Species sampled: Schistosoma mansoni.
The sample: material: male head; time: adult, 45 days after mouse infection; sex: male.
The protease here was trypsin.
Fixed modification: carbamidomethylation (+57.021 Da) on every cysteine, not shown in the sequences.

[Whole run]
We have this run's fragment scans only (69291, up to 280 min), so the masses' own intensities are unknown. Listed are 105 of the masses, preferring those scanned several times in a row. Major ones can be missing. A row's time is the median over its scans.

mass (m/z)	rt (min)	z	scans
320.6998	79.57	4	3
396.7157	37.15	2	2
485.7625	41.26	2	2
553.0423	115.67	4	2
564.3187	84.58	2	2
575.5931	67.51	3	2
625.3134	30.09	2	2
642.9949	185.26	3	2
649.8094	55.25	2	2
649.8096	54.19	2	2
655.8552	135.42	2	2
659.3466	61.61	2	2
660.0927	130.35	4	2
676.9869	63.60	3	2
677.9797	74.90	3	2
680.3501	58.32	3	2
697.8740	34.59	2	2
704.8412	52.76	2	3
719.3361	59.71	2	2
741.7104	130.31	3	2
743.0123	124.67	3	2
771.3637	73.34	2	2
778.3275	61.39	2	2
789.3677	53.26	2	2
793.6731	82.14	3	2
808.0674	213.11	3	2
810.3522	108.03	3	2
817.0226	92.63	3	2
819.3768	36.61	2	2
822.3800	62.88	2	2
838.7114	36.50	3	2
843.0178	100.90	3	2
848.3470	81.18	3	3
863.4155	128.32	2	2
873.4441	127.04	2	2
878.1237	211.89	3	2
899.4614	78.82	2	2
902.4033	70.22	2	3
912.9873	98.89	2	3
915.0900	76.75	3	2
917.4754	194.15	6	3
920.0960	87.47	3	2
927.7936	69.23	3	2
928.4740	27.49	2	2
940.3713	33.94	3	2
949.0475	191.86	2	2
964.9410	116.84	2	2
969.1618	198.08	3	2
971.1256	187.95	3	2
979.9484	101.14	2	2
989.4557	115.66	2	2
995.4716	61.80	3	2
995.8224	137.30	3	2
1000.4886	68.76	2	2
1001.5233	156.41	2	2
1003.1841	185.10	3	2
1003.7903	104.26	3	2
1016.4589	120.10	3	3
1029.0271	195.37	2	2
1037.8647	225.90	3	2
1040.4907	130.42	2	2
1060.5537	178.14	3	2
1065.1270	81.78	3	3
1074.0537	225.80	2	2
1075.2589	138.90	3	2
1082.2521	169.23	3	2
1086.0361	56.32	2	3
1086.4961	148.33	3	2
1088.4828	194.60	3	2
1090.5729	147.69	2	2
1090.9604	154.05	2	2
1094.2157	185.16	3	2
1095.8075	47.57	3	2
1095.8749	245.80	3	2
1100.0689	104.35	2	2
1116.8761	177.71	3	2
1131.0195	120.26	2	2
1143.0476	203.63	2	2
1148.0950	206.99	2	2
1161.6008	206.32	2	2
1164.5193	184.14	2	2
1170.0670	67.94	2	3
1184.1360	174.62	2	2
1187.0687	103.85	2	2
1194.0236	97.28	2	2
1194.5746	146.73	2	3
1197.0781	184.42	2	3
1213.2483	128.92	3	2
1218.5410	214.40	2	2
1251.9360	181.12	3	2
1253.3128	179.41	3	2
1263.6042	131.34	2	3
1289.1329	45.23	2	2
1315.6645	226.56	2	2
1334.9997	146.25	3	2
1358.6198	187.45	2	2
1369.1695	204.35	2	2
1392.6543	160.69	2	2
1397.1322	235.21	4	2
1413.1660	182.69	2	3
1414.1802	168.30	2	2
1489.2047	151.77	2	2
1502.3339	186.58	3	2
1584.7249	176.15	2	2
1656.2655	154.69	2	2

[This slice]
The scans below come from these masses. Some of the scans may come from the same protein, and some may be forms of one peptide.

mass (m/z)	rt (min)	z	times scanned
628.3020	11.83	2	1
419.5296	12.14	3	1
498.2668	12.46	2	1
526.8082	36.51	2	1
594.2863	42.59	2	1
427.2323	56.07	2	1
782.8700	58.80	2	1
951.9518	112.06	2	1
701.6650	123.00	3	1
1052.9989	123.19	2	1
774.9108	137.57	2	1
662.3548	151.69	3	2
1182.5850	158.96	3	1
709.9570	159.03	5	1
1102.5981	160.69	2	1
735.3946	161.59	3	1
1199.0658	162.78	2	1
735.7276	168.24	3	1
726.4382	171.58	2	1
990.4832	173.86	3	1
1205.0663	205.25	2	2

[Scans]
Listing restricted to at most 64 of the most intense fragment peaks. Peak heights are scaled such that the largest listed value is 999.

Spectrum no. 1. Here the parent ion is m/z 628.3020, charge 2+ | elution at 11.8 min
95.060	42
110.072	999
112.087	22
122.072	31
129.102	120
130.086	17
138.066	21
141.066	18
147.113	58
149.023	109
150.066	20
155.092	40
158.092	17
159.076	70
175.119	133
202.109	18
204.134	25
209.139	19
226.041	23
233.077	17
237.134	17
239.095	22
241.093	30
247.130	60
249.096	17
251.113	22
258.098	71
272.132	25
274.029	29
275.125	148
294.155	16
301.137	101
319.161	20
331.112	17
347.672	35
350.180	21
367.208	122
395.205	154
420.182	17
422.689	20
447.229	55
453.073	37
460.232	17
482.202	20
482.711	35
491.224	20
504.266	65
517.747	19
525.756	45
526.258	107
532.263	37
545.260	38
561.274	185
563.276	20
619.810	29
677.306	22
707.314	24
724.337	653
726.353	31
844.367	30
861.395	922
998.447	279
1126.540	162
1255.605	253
Peptide call: TGVHHYNGTNR
Posterior probability: 99%
From: Large ribosomal subunit protein eL30 (G4VQR9)
Labelled peaks: 175.119 y1 | 447.229 y4 | 561.274 y5 | 724.337 y6 | 861.395 y7 | 998.447 y8 | 159.076 b2 | 395.205 b4 | 532.263 b5 | 158.092 y1-17 | 272.132 y2-17 | 707.314 y6-17 | 844.367 y7-17 | 422.689 y7-17(2+) | 141.066 b2-18 | 367.208 a4 | 504.266 a5 | 209.139 internal VH-28 | 237.134 internal VH | 247.130 internal HH-28 | 275.125 internal HH | 294.155 internal GVH | 110.072 immonium H | 112.087 immonium R-17

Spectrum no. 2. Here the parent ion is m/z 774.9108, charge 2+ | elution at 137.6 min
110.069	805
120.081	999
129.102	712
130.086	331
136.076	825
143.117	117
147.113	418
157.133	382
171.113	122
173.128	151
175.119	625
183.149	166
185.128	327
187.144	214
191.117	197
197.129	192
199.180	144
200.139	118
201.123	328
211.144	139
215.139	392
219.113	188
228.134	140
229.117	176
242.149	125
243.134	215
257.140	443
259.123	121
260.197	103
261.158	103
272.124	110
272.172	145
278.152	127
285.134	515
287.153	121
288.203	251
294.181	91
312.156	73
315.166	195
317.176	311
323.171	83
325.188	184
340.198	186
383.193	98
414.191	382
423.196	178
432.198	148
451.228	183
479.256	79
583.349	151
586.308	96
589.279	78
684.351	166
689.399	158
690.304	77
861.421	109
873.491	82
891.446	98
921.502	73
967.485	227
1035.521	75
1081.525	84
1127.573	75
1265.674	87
Peptide call: ALESINSCLALVMK
Posterior probability: 90%
From: Large ribosomal subunit protein eL30 (G4VQR9)
Labelled peaks: 147.113 y1 | 278.152 y2 | 921.502 y8 | 1035.521 y9 | 185.128 b2 | 129.102 y1-18 | 130.086 y1-17 | 383.193 b4-18 | 157.133 a2

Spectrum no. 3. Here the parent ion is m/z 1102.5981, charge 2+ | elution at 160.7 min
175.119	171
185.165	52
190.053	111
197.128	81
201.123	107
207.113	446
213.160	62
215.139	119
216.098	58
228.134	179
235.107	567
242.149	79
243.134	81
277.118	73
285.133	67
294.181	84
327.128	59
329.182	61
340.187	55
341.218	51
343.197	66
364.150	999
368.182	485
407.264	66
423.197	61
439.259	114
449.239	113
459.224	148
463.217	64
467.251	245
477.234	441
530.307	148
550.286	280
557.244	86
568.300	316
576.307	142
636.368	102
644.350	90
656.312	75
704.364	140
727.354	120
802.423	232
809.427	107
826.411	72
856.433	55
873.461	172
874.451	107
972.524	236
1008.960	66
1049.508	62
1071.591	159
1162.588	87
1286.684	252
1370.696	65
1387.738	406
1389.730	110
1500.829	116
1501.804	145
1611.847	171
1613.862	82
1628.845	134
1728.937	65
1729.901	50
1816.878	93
Peptide call: SFEIVQITSQVVAGTNHFVK
Posterior probability: 90%
From: Cysteine protease inhibitor (Cys, Q7YW72)
Labelled peaks: 530.307 y4 | 644.350 y5 | 802.423 y7 | 873.461 y8 | 972.524 y9 | 1071.591 y10 | 1286.684 y12 | 1387.738 y13 | 1500.829 y14 | 1628.845 y15 | 235.107 b2 | 364.150 b3 | 477.234 b4 | 576.307 b5 | 704.364 b6 | 856.433 y8-17 | 1370.696 y13-17 | 1611.847 y15-17 | 459.224 b4-18 | 207.113 a2 | 449.239 a4 | 185.165 internal IV-28 | 197.128 internal IT-18 | 213.160 internal IV | 215.139 internal IT | 216.098 internal SQ | 228.134 internal VQ | 242.149 internal QI | 243.134 internal EI | 277.118 internal FE | 285.133 internal HF | 329.182 internal VAGT | 341.218 internal IVQ | 343.197 internal QIT

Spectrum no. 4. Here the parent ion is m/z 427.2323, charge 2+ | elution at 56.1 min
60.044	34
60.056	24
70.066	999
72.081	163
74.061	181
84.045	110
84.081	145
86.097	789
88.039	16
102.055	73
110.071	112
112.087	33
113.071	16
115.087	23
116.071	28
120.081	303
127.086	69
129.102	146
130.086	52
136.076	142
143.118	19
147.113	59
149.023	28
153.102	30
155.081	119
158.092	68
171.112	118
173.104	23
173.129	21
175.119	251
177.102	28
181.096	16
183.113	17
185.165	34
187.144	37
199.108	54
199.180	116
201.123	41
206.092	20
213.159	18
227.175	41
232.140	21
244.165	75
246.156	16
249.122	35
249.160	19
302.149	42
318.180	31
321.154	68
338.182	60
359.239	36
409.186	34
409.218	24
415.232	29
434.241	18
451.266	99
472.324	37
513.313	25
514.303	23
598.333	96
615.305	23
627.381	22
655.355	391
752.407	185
Peptide call: TPGFLYR
Posterior probability: 99%
From: Derlin (C4QDC9)
Labelled peaks: 175.119 y1 | 338.182 y2 | 451.266 y3 | 598.333 y4 | 655.355 y5 | 752.407 y6 | 199.108 b2 | 158.092 y1-17 | 321.154 y2-17 | 434.241 y3-17 | 181.096 b2-18 | 74.061 a1 | 171.112 a2 | 127.086 internal PG-28 | 155.081 internal PG | 302.149 internal PGF | 318.180 internal GFL | 415.232 internal PGFL | 70.066 immonium P | 86.097 immonium L/I | 112.087 immonium R-17 | 120.081 immonium F | 136.076 immonium Y

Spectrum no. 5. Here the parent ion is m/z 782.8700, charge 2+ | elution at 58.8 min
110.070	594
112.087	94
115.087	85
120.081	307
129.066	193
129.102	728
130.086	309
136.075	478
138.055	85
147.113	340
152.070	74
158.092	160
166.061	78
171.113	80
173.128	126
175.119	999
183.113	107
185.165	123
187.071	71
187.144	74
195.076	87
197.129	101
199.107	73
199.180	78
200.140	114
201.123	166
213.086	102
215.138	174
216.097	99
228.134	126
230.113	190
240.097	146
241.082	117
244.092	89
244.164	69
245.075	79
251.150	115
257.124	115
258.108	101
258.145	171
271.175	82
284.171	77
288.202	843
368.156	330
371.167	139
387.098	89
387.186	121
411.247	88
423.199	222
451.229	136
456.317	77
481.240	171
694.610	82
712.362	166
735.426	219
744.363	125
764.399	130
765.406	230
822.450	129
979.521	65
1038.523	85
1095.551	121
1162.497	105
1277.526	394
Peptide call: LNEFREEEDDLR
Posterior probability: 90%
From: Tropomyosin, putative (G4LV43)
Labelled peaks: 175.119 y1 | 288.202 y2 | 228.134 b2 | 1162.497 b9 | 1277.526 b10 | 158.092 y1-17 | 271.175 y2-17 | 200.140 a2 | 112.087 immonium R-17 | 120.081 immonium F

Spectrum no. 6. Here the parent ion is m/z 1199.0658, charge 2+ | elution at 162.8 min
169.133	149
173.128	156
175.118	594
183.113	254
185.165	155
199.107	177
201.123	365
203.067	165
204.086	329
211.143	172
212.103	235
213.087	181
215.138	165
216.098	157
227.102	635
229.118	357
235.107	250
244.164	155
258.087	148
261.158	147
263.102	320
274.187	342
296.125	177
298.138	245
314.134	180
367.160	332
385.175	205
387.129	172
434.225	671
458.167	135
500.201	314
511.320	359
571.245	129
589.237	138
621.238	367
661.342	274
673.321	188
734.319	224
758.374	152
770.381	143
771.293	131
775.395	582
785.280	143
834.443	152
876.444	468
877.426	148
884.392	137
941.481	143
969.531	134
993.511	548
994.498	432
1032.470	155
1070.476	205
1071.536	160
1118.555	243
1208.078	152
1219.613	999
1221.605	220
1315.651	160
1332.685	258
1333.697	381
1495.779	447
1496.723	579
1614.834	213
Peptide call: IDSSDPESAYITELTNNIASEK
Posterior probability: 90%
From: Ubiquitin carboxyl-terminal hydrolase (G4V7F4)
Labelled peaks: 434.225 y4 | 661.342 y6 | 775.395 y7 | 876.444 y8 | 1118.555 y10 | 1219.613 y11 | 1332.685 y12 | 1495.779 y13 | 229.118 b2 | 758.374 y7-17 | 1315.651 y12-17 | 298.138 b3-18 | 385.175 b4-18 | 500.201 b5-18 | 201.123 a2 | 296.125 internal PES-18 | 314.134 internal PES | 1333.697 y12 isotope

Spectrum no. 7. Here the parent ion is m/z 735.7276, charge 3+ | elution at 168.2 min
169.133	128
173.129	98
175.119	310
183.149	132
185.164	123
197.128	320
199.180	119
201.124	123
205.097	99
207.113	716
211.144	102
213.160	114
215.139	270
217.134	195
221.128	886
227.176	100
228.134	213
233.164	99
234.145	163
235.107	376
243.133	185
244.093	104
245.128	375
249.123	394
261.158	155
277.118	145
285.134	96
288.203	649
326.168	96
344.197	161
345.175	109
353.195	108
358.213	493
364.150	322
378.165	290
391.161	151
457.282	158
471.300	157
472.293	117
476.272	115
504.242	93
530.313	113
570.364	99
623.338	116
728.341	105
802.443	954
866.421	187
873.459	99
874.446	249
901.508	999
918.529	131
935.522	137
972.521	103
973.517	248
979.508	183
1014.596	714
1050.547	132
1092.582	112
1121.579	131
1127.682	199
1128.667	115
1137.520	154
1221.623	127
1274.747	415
Peptide call: SFEIVQITSQVVAGTNHFVK picked at isotope +1
Posterior probability: 20%
Not ruled out: SFEIVQITSQVVAGTN[Deamidated]HFVK - 15%; something unlisted - 65%
From: Cysteine protease inhibitor (Cys, Q7YW72), if the peptide is right
Labelled peaks (first sequence): 197.128 y3(2+) | 530.313 y4 | 873.459 y8 | 972.521 y9 | 235.107 b2 | 364.150 b3 | 1050.547 y19-17(2+) | 207.113 a2 | 973.517 y9 isotope

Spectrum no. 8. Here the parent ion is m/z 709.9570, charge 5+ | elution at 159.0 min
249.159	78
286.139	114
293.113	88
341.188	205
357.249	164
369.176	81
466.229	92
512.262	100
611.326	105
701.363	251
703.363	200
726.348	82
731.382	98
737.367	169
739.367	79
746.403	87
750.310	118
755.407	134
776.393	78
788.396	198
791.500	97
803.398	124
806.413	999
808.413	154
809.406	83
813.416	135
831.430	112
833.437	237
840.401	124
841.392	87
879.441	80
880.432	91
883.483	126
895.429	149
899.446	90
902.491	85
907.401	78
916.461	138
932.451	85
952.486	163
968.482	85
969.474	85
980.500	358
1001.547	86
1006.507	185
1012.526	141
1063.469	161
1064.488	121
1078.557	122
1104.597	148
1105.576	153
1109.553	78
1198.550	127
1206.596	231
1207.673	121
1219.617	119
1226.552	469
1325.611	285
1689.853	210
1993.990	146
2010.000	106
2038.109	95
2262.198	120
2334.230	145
Peptide call: SSEGVYHFVGYVPIN[Deamidated]GTLYELDGLKPGPVDHGK
Posterior probability: 75%
Not ruled out: SSEGVYHFVGYVPINGTLYELDGLKPGPVDHGK picked at isotope +1 - 15%
From: Ubiquitin carboxyl-terminal hydrolase (G4V7F4)
Labelled peaks (first sequence): 341.188 y3 | 806.413 y8 | 1104.597 y11 | 1219.617 y12 | 731.382 y14(2+) | 907.401 b8 | 1063.469 b10 | 1226.552 b11 | 1325.611 b12 | 788.396 y8-18 | 1993.990 y19-17 | 1198.550 a11 | 286.139 internal EGV | 369.176 internal GPVD | 466.229 internal PGPVD

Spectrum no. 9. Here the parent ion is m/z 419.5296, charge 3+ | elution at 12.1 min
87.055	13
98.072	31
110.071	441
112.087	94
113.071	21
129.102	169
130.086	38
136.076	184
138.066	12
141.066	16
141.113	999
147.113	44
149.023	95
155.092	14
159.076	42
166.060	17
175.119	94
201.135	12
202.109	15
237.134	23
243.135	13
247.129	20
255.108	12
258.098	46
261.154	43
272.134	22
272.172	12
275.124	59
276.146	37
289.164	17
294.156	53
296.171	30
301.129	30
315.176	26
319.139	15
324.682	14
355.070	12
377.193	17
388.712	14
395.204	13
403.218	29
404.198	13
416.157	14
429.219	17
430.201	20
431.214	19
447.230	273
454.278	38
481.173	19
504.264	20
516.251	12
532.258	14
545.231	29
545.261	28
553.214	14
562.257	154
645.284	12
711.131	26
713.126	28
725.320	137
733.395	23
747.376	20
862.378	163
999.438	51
Against scan 1, this peptide measures about 0.98 Da heavier. The peaks in common include that scan's b2, b4, b5, y1 and y4. Shifted by that mass: that scan's y5 to 562.257, y6 to 725.320, y7 to 862.378, y8 to 999.438.
Peptide call: TGVHHYN[Deamidated]GTNR
Posterior probability: 99%
From: Large ribosomal subunit protein eL30 (G4VQR9)
Labelled peaks: 175.119 y1 | 289.164 y2 | 447.230 y4 | 562.257 y5 | 725.320 y6 | 862.378 y7 | 999.438 y8 | 159.076 b2 | 395.204 b4 | 532.258 b5 | 272.134 y2-17 | 429.219 y4-18 | 430.201 y4-17 | 545.231 y5-17 | 141.066 b2-18 | 377.193 b4-18 | 504.264 a5 | 237.134 internal VH | 247.129 internal HH-28 | 275.124 internal HH | 294.156 internal GVH | 301.129 internal HY | 416.157 internal HYN[Deamidated] | 431.214 internal GVHH | 553.214 internal HHYN[Deamidated] | 87.055 immonium N | 110.071 immonium H | 112.087 immonium R-17 | 136.076 immonium Y

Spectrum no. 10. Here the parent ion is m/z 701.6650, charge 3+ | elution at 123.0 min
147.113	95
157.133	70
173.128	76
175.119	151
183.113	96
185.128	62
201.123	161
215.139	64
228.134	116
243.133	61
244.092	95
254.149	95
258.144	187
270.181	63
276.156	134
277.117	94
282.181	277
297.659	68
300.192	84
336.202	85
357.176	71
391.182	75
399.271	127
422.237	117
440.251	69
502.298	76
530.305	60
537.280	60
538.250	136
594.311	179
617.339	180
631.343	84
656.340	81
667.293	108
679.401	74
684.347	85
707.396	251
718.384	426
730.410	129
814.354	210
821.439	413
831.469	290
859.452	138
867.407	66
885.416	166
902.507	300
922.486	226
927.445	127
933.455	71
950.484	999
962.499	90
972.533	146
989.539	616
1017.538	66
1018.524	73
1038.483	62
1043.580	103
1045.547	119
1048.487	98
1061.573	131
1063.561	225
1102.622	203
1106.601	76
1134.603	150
Peptide call: VVHNSFSNYQLFEFDEK
Posterior probability: 99%
From: Ubiquitin carboxyl-terminal hydrolase (G4V7F4)
Labelled peaks: 147.113 y1 | 276.156 y2 | 391.182 y3 | 538.250 y4 | 667.293 y5 | 814.354 y6 | 927.445 y7 | 336.202 b3 | 537.280 b5 | 684.347 b6 | 885.416 b8 | 1048.487 b9 | 258.144 y2-18 | 1038.483 y8-17 | 867.407 b8-18

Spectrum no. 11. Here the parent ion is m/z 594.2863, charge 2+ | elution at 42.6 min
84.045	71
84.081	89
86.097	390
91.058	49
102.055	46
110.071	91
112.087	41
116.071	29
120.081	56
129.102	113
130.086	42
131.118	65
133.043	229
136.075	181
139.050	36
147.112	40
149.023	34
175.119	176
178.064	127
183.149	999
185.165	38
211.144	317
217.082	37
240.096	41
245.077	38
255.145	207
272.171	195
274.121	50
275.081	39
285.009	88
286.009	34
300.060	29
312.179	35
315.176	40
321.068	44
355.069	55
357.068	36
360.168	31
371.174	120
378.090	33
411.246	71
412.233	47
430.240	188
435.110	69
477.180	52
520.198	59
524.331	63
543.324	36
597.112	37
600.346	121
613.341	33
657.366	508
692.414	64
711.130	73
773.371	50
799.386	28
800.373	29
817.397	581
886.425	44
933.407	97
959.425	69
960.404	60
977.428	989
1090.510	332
Peptide call: PLCCGGIGTPR
Posterior probability: 99%
From: Cysteine protease inhibitor (Cys, Q7YW72)
Labelled peaks: 175.119 y1 | 272.171 y2 | 430.240 y4 | 543.324 y5 | 600.346 y6 | 657.366 y7 | 817.397 y8 | 977.428 y9 | 1090.510 y10 | 211.144 b2 | 371.174 b3 | 255.145 y2-17 | 412.233 y4-18 | 799.386 y8-18 | 800.373 y8-17 | 959.425 y9-18 | 960.404 y9-17 | 183.149 a2 | 274.121 internal LC | 275.081 internal CGG | 321.068 internal CC | 378.090 internal CCG | 435.110 internal CCGG | 86.097 immonium L/I | 112.087 immonium R-17 | 133.043 immonium C(cam)

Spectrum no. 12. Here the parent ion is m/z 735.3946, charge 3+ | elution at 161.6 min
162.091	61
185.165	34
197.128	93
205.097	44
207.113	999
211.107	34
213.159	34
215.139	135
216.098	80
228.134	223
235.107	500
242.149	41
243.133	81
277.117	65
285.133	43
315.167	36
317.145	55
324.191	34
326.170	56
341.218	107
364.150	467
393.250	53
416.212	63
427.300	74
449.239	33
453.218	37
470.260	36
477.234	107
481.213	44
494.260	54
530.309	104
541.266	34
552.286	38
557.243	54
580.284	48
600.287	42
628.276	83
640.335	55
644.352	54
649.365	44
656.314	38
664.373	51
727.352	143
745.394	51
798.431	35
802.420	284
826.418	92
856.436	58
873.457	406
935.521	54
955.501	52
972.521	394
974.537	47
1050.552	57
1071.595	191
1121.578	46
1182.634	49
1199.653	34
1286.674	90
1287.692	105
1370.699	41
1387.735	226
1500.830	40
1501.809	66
The same neutral mass as scan 3, in a different charge state. Shared peaks include scan 3's y5, y7, y8, y9, y10, y12, y13 and y14.
Peptide call: SFEIVQITSQVVAGTNHFVK
Posterior probability: 99%
From: Cysteine protease inhibitor (Cys, Q7YW72)
Labelled peaks: 393.250 y3 | 197.128 y3(2+) | 530.309 y4 | 644.352 y5 | 745.394 y6 | 802.420 y7 | 873.457 y8 | 972.521 y9 | 1071.595 y10 | 1199.653 y11 | 1286.674 y12 | 1387.735 y13 | 1500.830 y14 | 235.107 b2 | 364.150 b3 | 477.234 b4 | 856.436 y8-17 | 955.501 y9-17 | 1182.634 y11-17 | 1370.699 y13-17 | 1050.552 y19-17(2+) | 207.113 a2 | 449.239 a4 | 185.165 internal IV-28 | 213.159 internal IV | 215.139 internal IT | 216.098 internal SQ | 228.134 internal VQ | 242.149 internal QI | 243.133 internal EI | 277.117 internal FE | 285.133 internal HF | 315.167 internal SQV | 317.145 internal TSQ | 341.218 internal IVQ | 416.212 internal TSQV | 470.260 internal EIVQ

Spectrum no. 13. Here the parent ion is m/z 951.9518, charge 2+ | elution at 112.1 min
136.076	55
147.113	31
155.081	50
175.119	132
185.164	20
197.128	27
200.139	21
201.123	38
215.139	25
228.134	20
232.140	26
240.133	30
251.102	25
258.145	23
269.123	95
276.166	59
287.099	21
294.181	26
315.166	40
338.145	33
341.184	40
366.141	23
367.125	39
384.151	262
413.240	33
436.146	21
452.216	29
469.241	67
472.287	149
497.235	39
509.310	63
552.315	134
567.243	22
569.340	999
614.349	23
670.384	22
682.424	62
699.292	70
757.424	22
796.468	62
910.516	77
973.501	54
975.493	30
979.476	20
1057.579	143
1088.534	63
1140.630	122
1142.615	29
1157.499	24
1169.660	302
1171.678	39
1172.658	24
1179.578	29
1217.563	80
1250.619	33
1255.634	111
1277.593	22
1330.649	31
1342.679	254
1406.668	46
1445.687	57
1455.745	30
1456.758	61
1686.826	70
Peptide call: PGNDLSDM[Oxidation]FNNIPPVTR
Posterior probability: 99%
From: Derlin (C4QDC9)
Labelled peaks: 175.119 y1 | 276.166 y2 | 472.287 y4 | 569.340 y5 | 682.424 y6 | 796.468 y7 | 910.516 y8 | 1057.579 y9 | 1406.668 y12 | 155.081 b2 | 269.123 b3 | 384.151 b4 | 497.235 b5 | 699.292 b7 | 552.315 y5-17 | 1255.634 y11-64 | 1342.679 y12-64 | 366.141 b4-18 | 367.125 b4-17 | 567.243 b6-17 | 469.241 a5 | 197.128 internal PV | 200.139 internal NI-28 | 201.123 internal LS | 228.134 internal NI | 287.099 internal GND | 294.181 internal PPV

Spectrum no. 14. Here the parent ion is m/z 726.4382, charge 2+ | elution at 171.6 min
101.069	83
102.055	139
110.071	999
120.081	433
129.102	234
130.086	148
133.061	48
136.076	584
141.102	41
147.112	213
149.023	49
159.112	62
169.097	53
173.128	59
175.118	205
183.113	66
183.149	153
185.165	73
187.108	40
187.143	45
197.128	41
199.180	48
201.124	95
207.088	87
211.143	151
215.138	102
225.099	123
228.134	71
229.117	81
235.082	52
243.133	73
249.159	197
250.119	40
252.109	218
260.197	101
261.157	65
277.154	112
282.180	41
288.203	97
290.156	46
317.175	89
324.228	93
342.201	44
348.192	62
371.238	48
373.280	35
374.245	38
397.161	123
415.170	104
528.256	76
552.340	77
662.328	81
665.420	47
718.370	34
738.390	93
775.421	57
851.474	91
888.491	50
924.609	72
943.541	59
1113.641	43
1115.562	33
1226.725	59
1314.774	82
Peptide call: HNYLPLIVELLK
Posterior probability: 99%
From: Ubiquitin carboxyl-terminal hydrolase (G4V7F4)
Labelled peaks: 147.112 y1 | 260.197 y2 | 373.280 y3 | 924.609 y8 | 252.109 b2 | 415.170 b3 | 528.256 b4 | 738.390 b6 | 851.474 b7 | 129.102 y1-18 | 130.086 y1-17 | 235.082 b2-17 | 397.161 b3-18 | 183.149 internal LP-28 | 201.124 internal VE-28 | 211.143 internal LP | 215.138 internal EL-28 | 229.117 internal VE | 243.133 internal EL | 249.159 internal YL-28 | 277.154 internal YL | 324.228 internal LPL | 342.201 internal IVE | 552.340 internal PLIVE | 665.420 internal PLIVEL | 102.055 immonium E | 110.071 immonium H | 136.076 immonium Y

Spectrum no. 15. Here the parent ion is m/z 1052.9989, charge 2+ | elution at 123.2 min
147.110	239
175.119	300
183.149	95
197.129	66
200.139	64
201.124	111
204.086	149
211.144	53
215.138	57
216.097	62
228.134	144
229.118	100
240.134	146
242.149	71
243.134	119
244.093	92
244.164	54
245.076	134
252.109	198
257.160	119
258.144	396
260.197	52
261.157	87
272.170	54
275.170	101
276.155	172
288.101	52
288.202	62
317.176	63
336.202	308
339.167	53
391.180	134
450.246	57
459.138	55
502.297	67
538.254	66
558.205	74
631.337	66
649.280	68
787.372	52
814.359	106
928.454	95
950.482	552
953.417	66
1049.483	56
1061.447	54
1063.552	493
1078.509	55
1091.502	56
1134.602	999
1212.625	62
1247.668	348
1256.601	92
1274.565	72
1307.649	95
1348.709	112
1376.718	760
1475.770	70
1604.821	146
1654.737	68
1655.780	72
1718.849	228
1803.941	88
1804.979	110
Peptide call: VVHNSFSN[Deamidated]YQLFEFDEK picked at isotope +1
Posterior probability: 50%
Not ruled out: VVHNSFSNYQLFEFDEK picked at isotope +2 - 25%; VVHNSFSNYQ[Deamidated]LFEFDEK picked at isotope +1 - 10%
From: Ubiquitin carboxyl-terminal hydrolase (G4V7F4)
Labelled peaks (first sequence): 147.110 y1 | 276.155 y2 | 391.180 y3 | 538.254 y4 | 814.359 y6 | 1654.737 y13 | 953.417 y15(2+) | 336.202 b3 | 450.246 b4 | 1049.483 b9 | 258.144 y2-18 | 649.280 y5-18

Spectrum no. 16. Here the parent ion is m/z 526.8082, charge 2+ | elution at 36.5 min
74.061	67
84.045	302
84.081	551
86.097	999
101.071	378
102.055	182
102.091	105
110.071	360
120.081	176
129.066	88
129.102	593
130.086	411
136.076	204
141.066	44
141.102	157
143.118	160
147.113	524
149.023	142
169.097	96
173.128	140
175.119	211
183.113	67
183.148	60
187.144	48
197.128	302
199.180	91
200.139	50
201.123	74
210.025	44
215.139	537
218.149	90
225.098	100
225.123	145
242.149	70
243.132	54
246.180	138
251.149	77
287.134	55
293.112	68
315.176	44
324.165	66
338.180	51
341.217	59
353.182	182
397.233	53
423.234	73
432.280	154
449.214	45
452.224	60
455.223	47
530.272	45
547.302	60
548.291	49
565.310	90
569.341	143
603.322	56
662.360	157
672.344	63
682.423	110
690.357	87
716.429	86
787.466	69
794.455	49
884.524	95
Peptide call: ELQLHSVVK
Posterior probability: 99%
From: Cysteine protease inhibitor (Cys, Q7YW72)
Labelled peaks: 147.113 y1 | 246.180 y2 | 432.280 y4 | 569.341 y5 | 682.423 y6 | 243.132 b2 | 129.102 y1-18 | 130.086 y1-17 | 397.233 y7-17(2+) | 225.123 b2-18 | 353.182 b3-18 | 603.322 b5-18 | 690.357 b6-18 | 102.055 a1 | 215.139 a2 | 225.098 internal HS | 242.149 internal LQ | 251.149 internal LH | 324.165 internal HSV | 338.180 internal LHS | 423.234 internal HSVV | 84.045 immonium E-18 | 84.081 immonium K-17 | 86.097 immonium L/I | 101.071 immonium Q | 110.071 immonium H

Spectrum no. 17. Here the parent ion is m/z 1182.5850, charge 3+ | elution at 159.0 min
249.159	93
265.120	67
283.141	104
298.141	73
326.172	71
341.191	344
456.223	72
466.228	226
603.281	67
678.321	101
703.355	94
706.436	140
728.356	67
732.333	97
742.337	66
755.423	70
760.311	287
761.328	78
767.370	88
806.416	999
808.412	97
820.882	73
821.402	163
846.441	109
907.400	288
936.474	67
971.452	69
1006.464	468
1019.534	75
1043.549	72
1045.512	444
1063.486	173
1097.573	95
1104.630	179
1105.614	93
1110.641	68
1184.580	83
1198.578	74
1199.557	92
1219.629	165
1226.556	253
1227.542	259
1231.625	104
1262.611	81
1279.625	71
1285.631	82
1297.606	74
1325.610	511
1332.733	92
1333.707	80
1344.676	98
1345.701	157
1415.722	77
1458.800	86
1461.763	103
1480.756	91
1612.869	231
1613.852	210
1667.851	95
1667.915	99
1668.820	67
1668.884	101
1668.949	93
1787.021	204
Peptide call: SSEGVYHFVGYVPIN[Deamidated]GTLYELDGLKPGPVDHGK
Posterior probability: 85%
Not ruled out: SSEGVYHFVGYVPINGTLYELDGLKPGPVDHGK picked at isotope +1 - 5%
From: Ubiquitin carboxyl-terminal hydrolase (G4V7F4)
Labelled peaks (first sequence): 341.191 y3 | 456.223 y4 | 806.416 y8 | 1104.630 y11 | 1219.629 y12 | 1332.733 y13 | 1461.763 y14 | 760.311 b7 | 907.400 b8 | 1006.464 b9 | 1063.486 b10 | 1226.556 b11 | 1325.610 b12 | 1297.606 b24-18(2+) | 732.333 a7 | 326.172 internal PIN[Deamidated] | 466.228 internal PGPVD

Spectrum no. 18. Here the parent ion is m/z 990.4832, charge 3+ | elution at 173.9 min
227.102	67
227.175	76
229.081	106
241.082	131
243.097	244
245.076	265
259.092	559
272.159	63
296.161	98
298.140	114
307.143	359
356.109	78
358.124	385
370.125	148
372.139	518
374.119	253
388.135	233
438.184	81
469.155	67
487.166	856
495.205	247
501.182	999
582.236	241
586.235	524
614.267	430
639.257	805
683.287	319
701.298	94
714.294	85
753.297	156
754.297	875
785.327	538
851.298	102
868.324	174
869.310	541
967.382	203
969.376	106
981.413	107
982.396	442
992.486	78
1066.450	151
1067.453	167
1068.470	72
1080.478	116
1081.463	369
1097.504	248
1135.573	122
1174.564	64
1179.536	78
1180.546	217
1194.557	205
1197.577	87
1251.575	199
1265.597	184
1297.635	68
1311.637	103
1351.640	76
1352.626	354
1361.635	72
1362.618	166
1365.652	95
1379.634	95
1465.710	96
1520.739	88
Peptide call: not identified

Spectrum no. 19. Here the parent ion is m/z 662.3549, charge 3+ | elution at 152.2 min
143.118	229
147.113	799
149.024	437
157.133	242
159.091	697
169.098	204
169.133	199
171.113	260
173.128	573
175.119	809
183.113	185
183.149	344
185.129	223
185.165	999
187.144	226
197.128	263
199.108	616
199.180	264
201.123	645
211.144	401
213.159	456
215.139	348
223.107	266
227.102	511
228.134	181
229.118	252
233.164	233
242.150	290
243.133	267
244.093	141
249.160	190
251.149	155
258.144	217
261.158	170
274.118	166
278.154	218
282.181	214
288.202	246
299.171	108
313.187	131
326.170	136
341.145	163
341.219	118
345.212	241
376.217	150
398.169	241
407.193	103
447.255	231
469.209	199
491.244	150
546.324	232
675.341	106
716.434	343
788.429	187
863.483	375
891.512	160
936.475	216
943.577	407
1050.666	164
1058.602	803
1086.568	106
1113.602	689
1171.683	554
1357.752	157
Peptide call: LPENSSWIDSVRPLLMK
Posterior probability: 99%
From: Ubiquitin carboxyl-terminal hydrolase (G4V7F4)
Labelled peaks: 147.113 y1 | 278.154 y2 | 943.577 y8 | 1058.602 y9 | 1171.683 y10 | 1357.752 y11 | 936.475 y16(2+) | 211.144 b2 | 183.149 a2 | 341.145 internal PEN | 159.091 immonium W

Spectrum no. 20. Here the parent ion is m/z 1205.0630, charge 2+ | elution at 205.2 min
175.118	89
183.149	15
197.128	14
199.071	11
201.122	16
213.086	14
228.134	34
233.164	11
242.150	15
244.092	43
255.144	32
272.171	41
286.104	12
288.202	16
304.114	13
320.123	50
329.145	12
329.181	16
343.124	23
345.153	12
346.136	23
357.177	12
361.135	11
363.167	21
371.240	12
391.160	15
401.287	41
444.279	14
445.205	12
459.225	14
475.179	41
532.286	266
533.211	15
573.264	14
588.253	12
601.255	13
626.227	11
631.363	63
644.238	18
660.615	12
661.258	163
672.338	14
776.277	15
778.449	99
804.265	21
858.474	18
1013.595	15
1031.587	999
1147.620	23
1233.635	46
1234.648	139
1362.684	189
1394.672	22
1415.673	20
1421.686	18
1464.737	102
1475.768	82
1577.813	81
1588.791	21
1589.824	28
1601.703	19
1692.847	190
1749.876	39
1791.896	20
Peptide call: [Acetyl]-SSSGNWCLIESDPGVFTELIR
Posterior probability: 90%
From: Ubiquitin carboxyl-terminal hydrolase (G4V7F4)
Labelled peaks: 175.118 y1 | 288.202 y2 | 401.287 y3 | 778.449 y6 | 1031.587 y9 | 1233.635 y11 | 1362.684 y12 | 1475.768 y13 | 304.114 b3 | 361.135 b4 | 475.179 b5 | 661.258 b6 | 199.071 b2-18 | 286.104 b3-18 | 343.124 b4-18 | 644.238 b6-17 | 804.265 b7-17 | 213.086 internal DP | 346.136 internal SSGN
Likely interfering peptide: FDGALNVDLTEFQTNLVPYPR (2+, m/z 1205.11): 272.171 y2 | 320.123 b3 | 391.160 b4 | 532.286 y4 | 1692.847 y14

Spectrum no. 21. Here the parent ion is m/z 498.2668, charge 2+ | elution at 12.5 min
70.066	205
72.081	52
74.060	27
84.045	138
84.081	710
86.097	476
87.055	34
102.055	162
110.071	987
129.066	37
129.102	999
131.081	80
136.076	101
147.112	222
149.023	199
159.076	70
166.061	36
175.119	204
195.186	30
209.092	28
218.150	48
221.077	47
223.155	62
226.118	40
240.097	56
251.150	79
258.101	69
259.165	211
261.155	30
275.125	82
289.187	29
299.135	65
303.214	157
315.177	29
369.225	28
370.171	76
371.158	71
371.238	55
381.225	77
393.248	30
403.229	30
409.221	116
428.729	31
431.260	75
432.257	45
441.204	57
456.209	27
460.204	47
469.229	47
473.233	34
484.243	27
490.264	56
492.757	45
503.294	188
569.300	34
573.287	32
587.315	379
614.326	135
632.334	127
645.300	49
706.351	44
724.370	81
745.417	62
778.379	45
Peptide call: SALHPSNAAK
Posterior probability: 99%
From: Ubiquitin carboxyl-terminal hydrolase (G4V7F4)
Labelled peaks: 147.112 y1 | 218.150 y2 | 289.187 y3 | 403.229 y4 | 490.264 y5 | 587.315 y6 | 724.370 y7 | 159.076 b2 | 409.221 b4 | 778.379 b8 | 129.102 y1-18 | 473.233 y5-17 | 569.300 y6-18 | 706.351 y7-18 | 131.081 a2 | 381.225 a4 | 299.135 internal PSN | 370.171 internal PSNA | 70.066 immonium P | 84.081 immonium K-17 | 86.097 immonium L/I | 87.055 immonium N | 110.071 immonium H

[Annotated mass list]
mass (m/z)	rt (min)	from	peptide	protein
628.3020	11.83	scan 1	TGVHHYNGTNR	Large ribosomal subunit protein eL30 (G4VQR9)
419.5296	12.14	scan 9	TGVHHYN[Deamidated]GTNR	Large ribosomal subunit protein eL30 (G4VQR9)
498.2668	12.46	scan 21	SALHPSNAAK	Ubiquitin carboxyl-terminal hydrolase (G4V7F4)
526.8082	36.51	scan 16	ELQLHSVVK	Cys
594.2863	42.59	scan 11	PLCCGGIGTPR	Cys
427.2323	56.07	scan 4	TPGFLYR	Derlin (C4QDC9)
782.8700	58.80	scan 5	LNEFREEEDDLR	Tropomyosin, putative (G4LV43)
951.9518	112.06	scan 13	PGNDLSDM[Oxidation]FNNIPPVTR	Derlin (C4QDC9)
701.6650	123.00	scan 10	VVHNSFSNYQLFEFDEK	Ubiquitin carboxyl-terminal hydrolase (G4V7F4)
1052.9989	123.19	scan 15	VVHNSFSN[Deamidated]YQLFEFDEK picked at isotope +1 (uncertain)	Ubiquitin carboxyl-terminal hydrolase (G4V7F4)
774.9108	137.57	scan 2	ALESINSCLALVMK	Large ribosomal subunit protein eL30 (G4VQR9)
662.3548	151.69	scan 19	LPENSSWIDSVRPLLMK	Ubiquitin carboxyl-terminal hydrolase (G4V7F4)
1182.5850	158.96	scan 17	SSEGVYHFVGYVPIN[Deamidated]GTLYELDGLKPGPVDHGK	Ubiquitin carboxyl-terminal hydrolase (G4V7F4)
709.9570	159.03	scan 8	SSEGVYHFVGYVPIN[Deamidated]GTLYELDGLKPGPVDHGK (uncertain)	Ubiquitin carboxyl-terminal hydrolase (G4V7F4)
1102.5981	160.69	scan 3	SFEIVQITSQVVAGTNHFVK	Cys
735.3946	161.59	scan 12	SFEIVQITSQVVAGTNHFVK	Cys
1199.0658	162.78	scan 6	IDSSDPESAYITELTNNIASEK	Ubiquitin carboxyl-terminal hydrolase (G4V7F4)
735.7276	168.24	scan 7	SFEIVQITSQVVAGTNHFVK picked at isotope +1 (only a guess)	Cys, if the peptide is right
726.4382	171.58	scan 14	HNYLPLIVELLK	Ubiquitin carboxyl-terminal hydrolase (G4V7F4)
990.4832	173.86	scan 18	unknown	-
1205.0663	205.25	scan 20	[Acetyl]-SSSGNWCLIESDPGVFTELIR	Ubiquitin carboxyl-terminal hydrolase (G4V7F4)

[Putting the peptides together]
- Scans 1, 2 and 9: 2 peptides of Large ribosomal subunit protein eL30 (G4VQR9). These scans cover residues 16-29 and 75-85 of its 121 residues.
- Scans 3, 11, 12 and 16: 3 peptides of Cysteine protease inhibitor (Cys, Q7YW72). These scans cover residues 2-12, 40-59 and 82-90 of its 101 residues. Scan 7 may belong here too.
- Scans 4 and 13: 2 peptides of Derlin (C4QDC9). These scans cover residues 2-18 and 204-210 of its 249 residues.
- Scans 6, 8, 10, 14, 15, 17, 19, 20 and 21: 7 peptides of Ubiquitin carboxyl-terminal hydrolase (G4V7F4). These scans cover residues 2-22, 134-150, 154-203, 235-256, 271-282 and 305-314 of its 319 residues.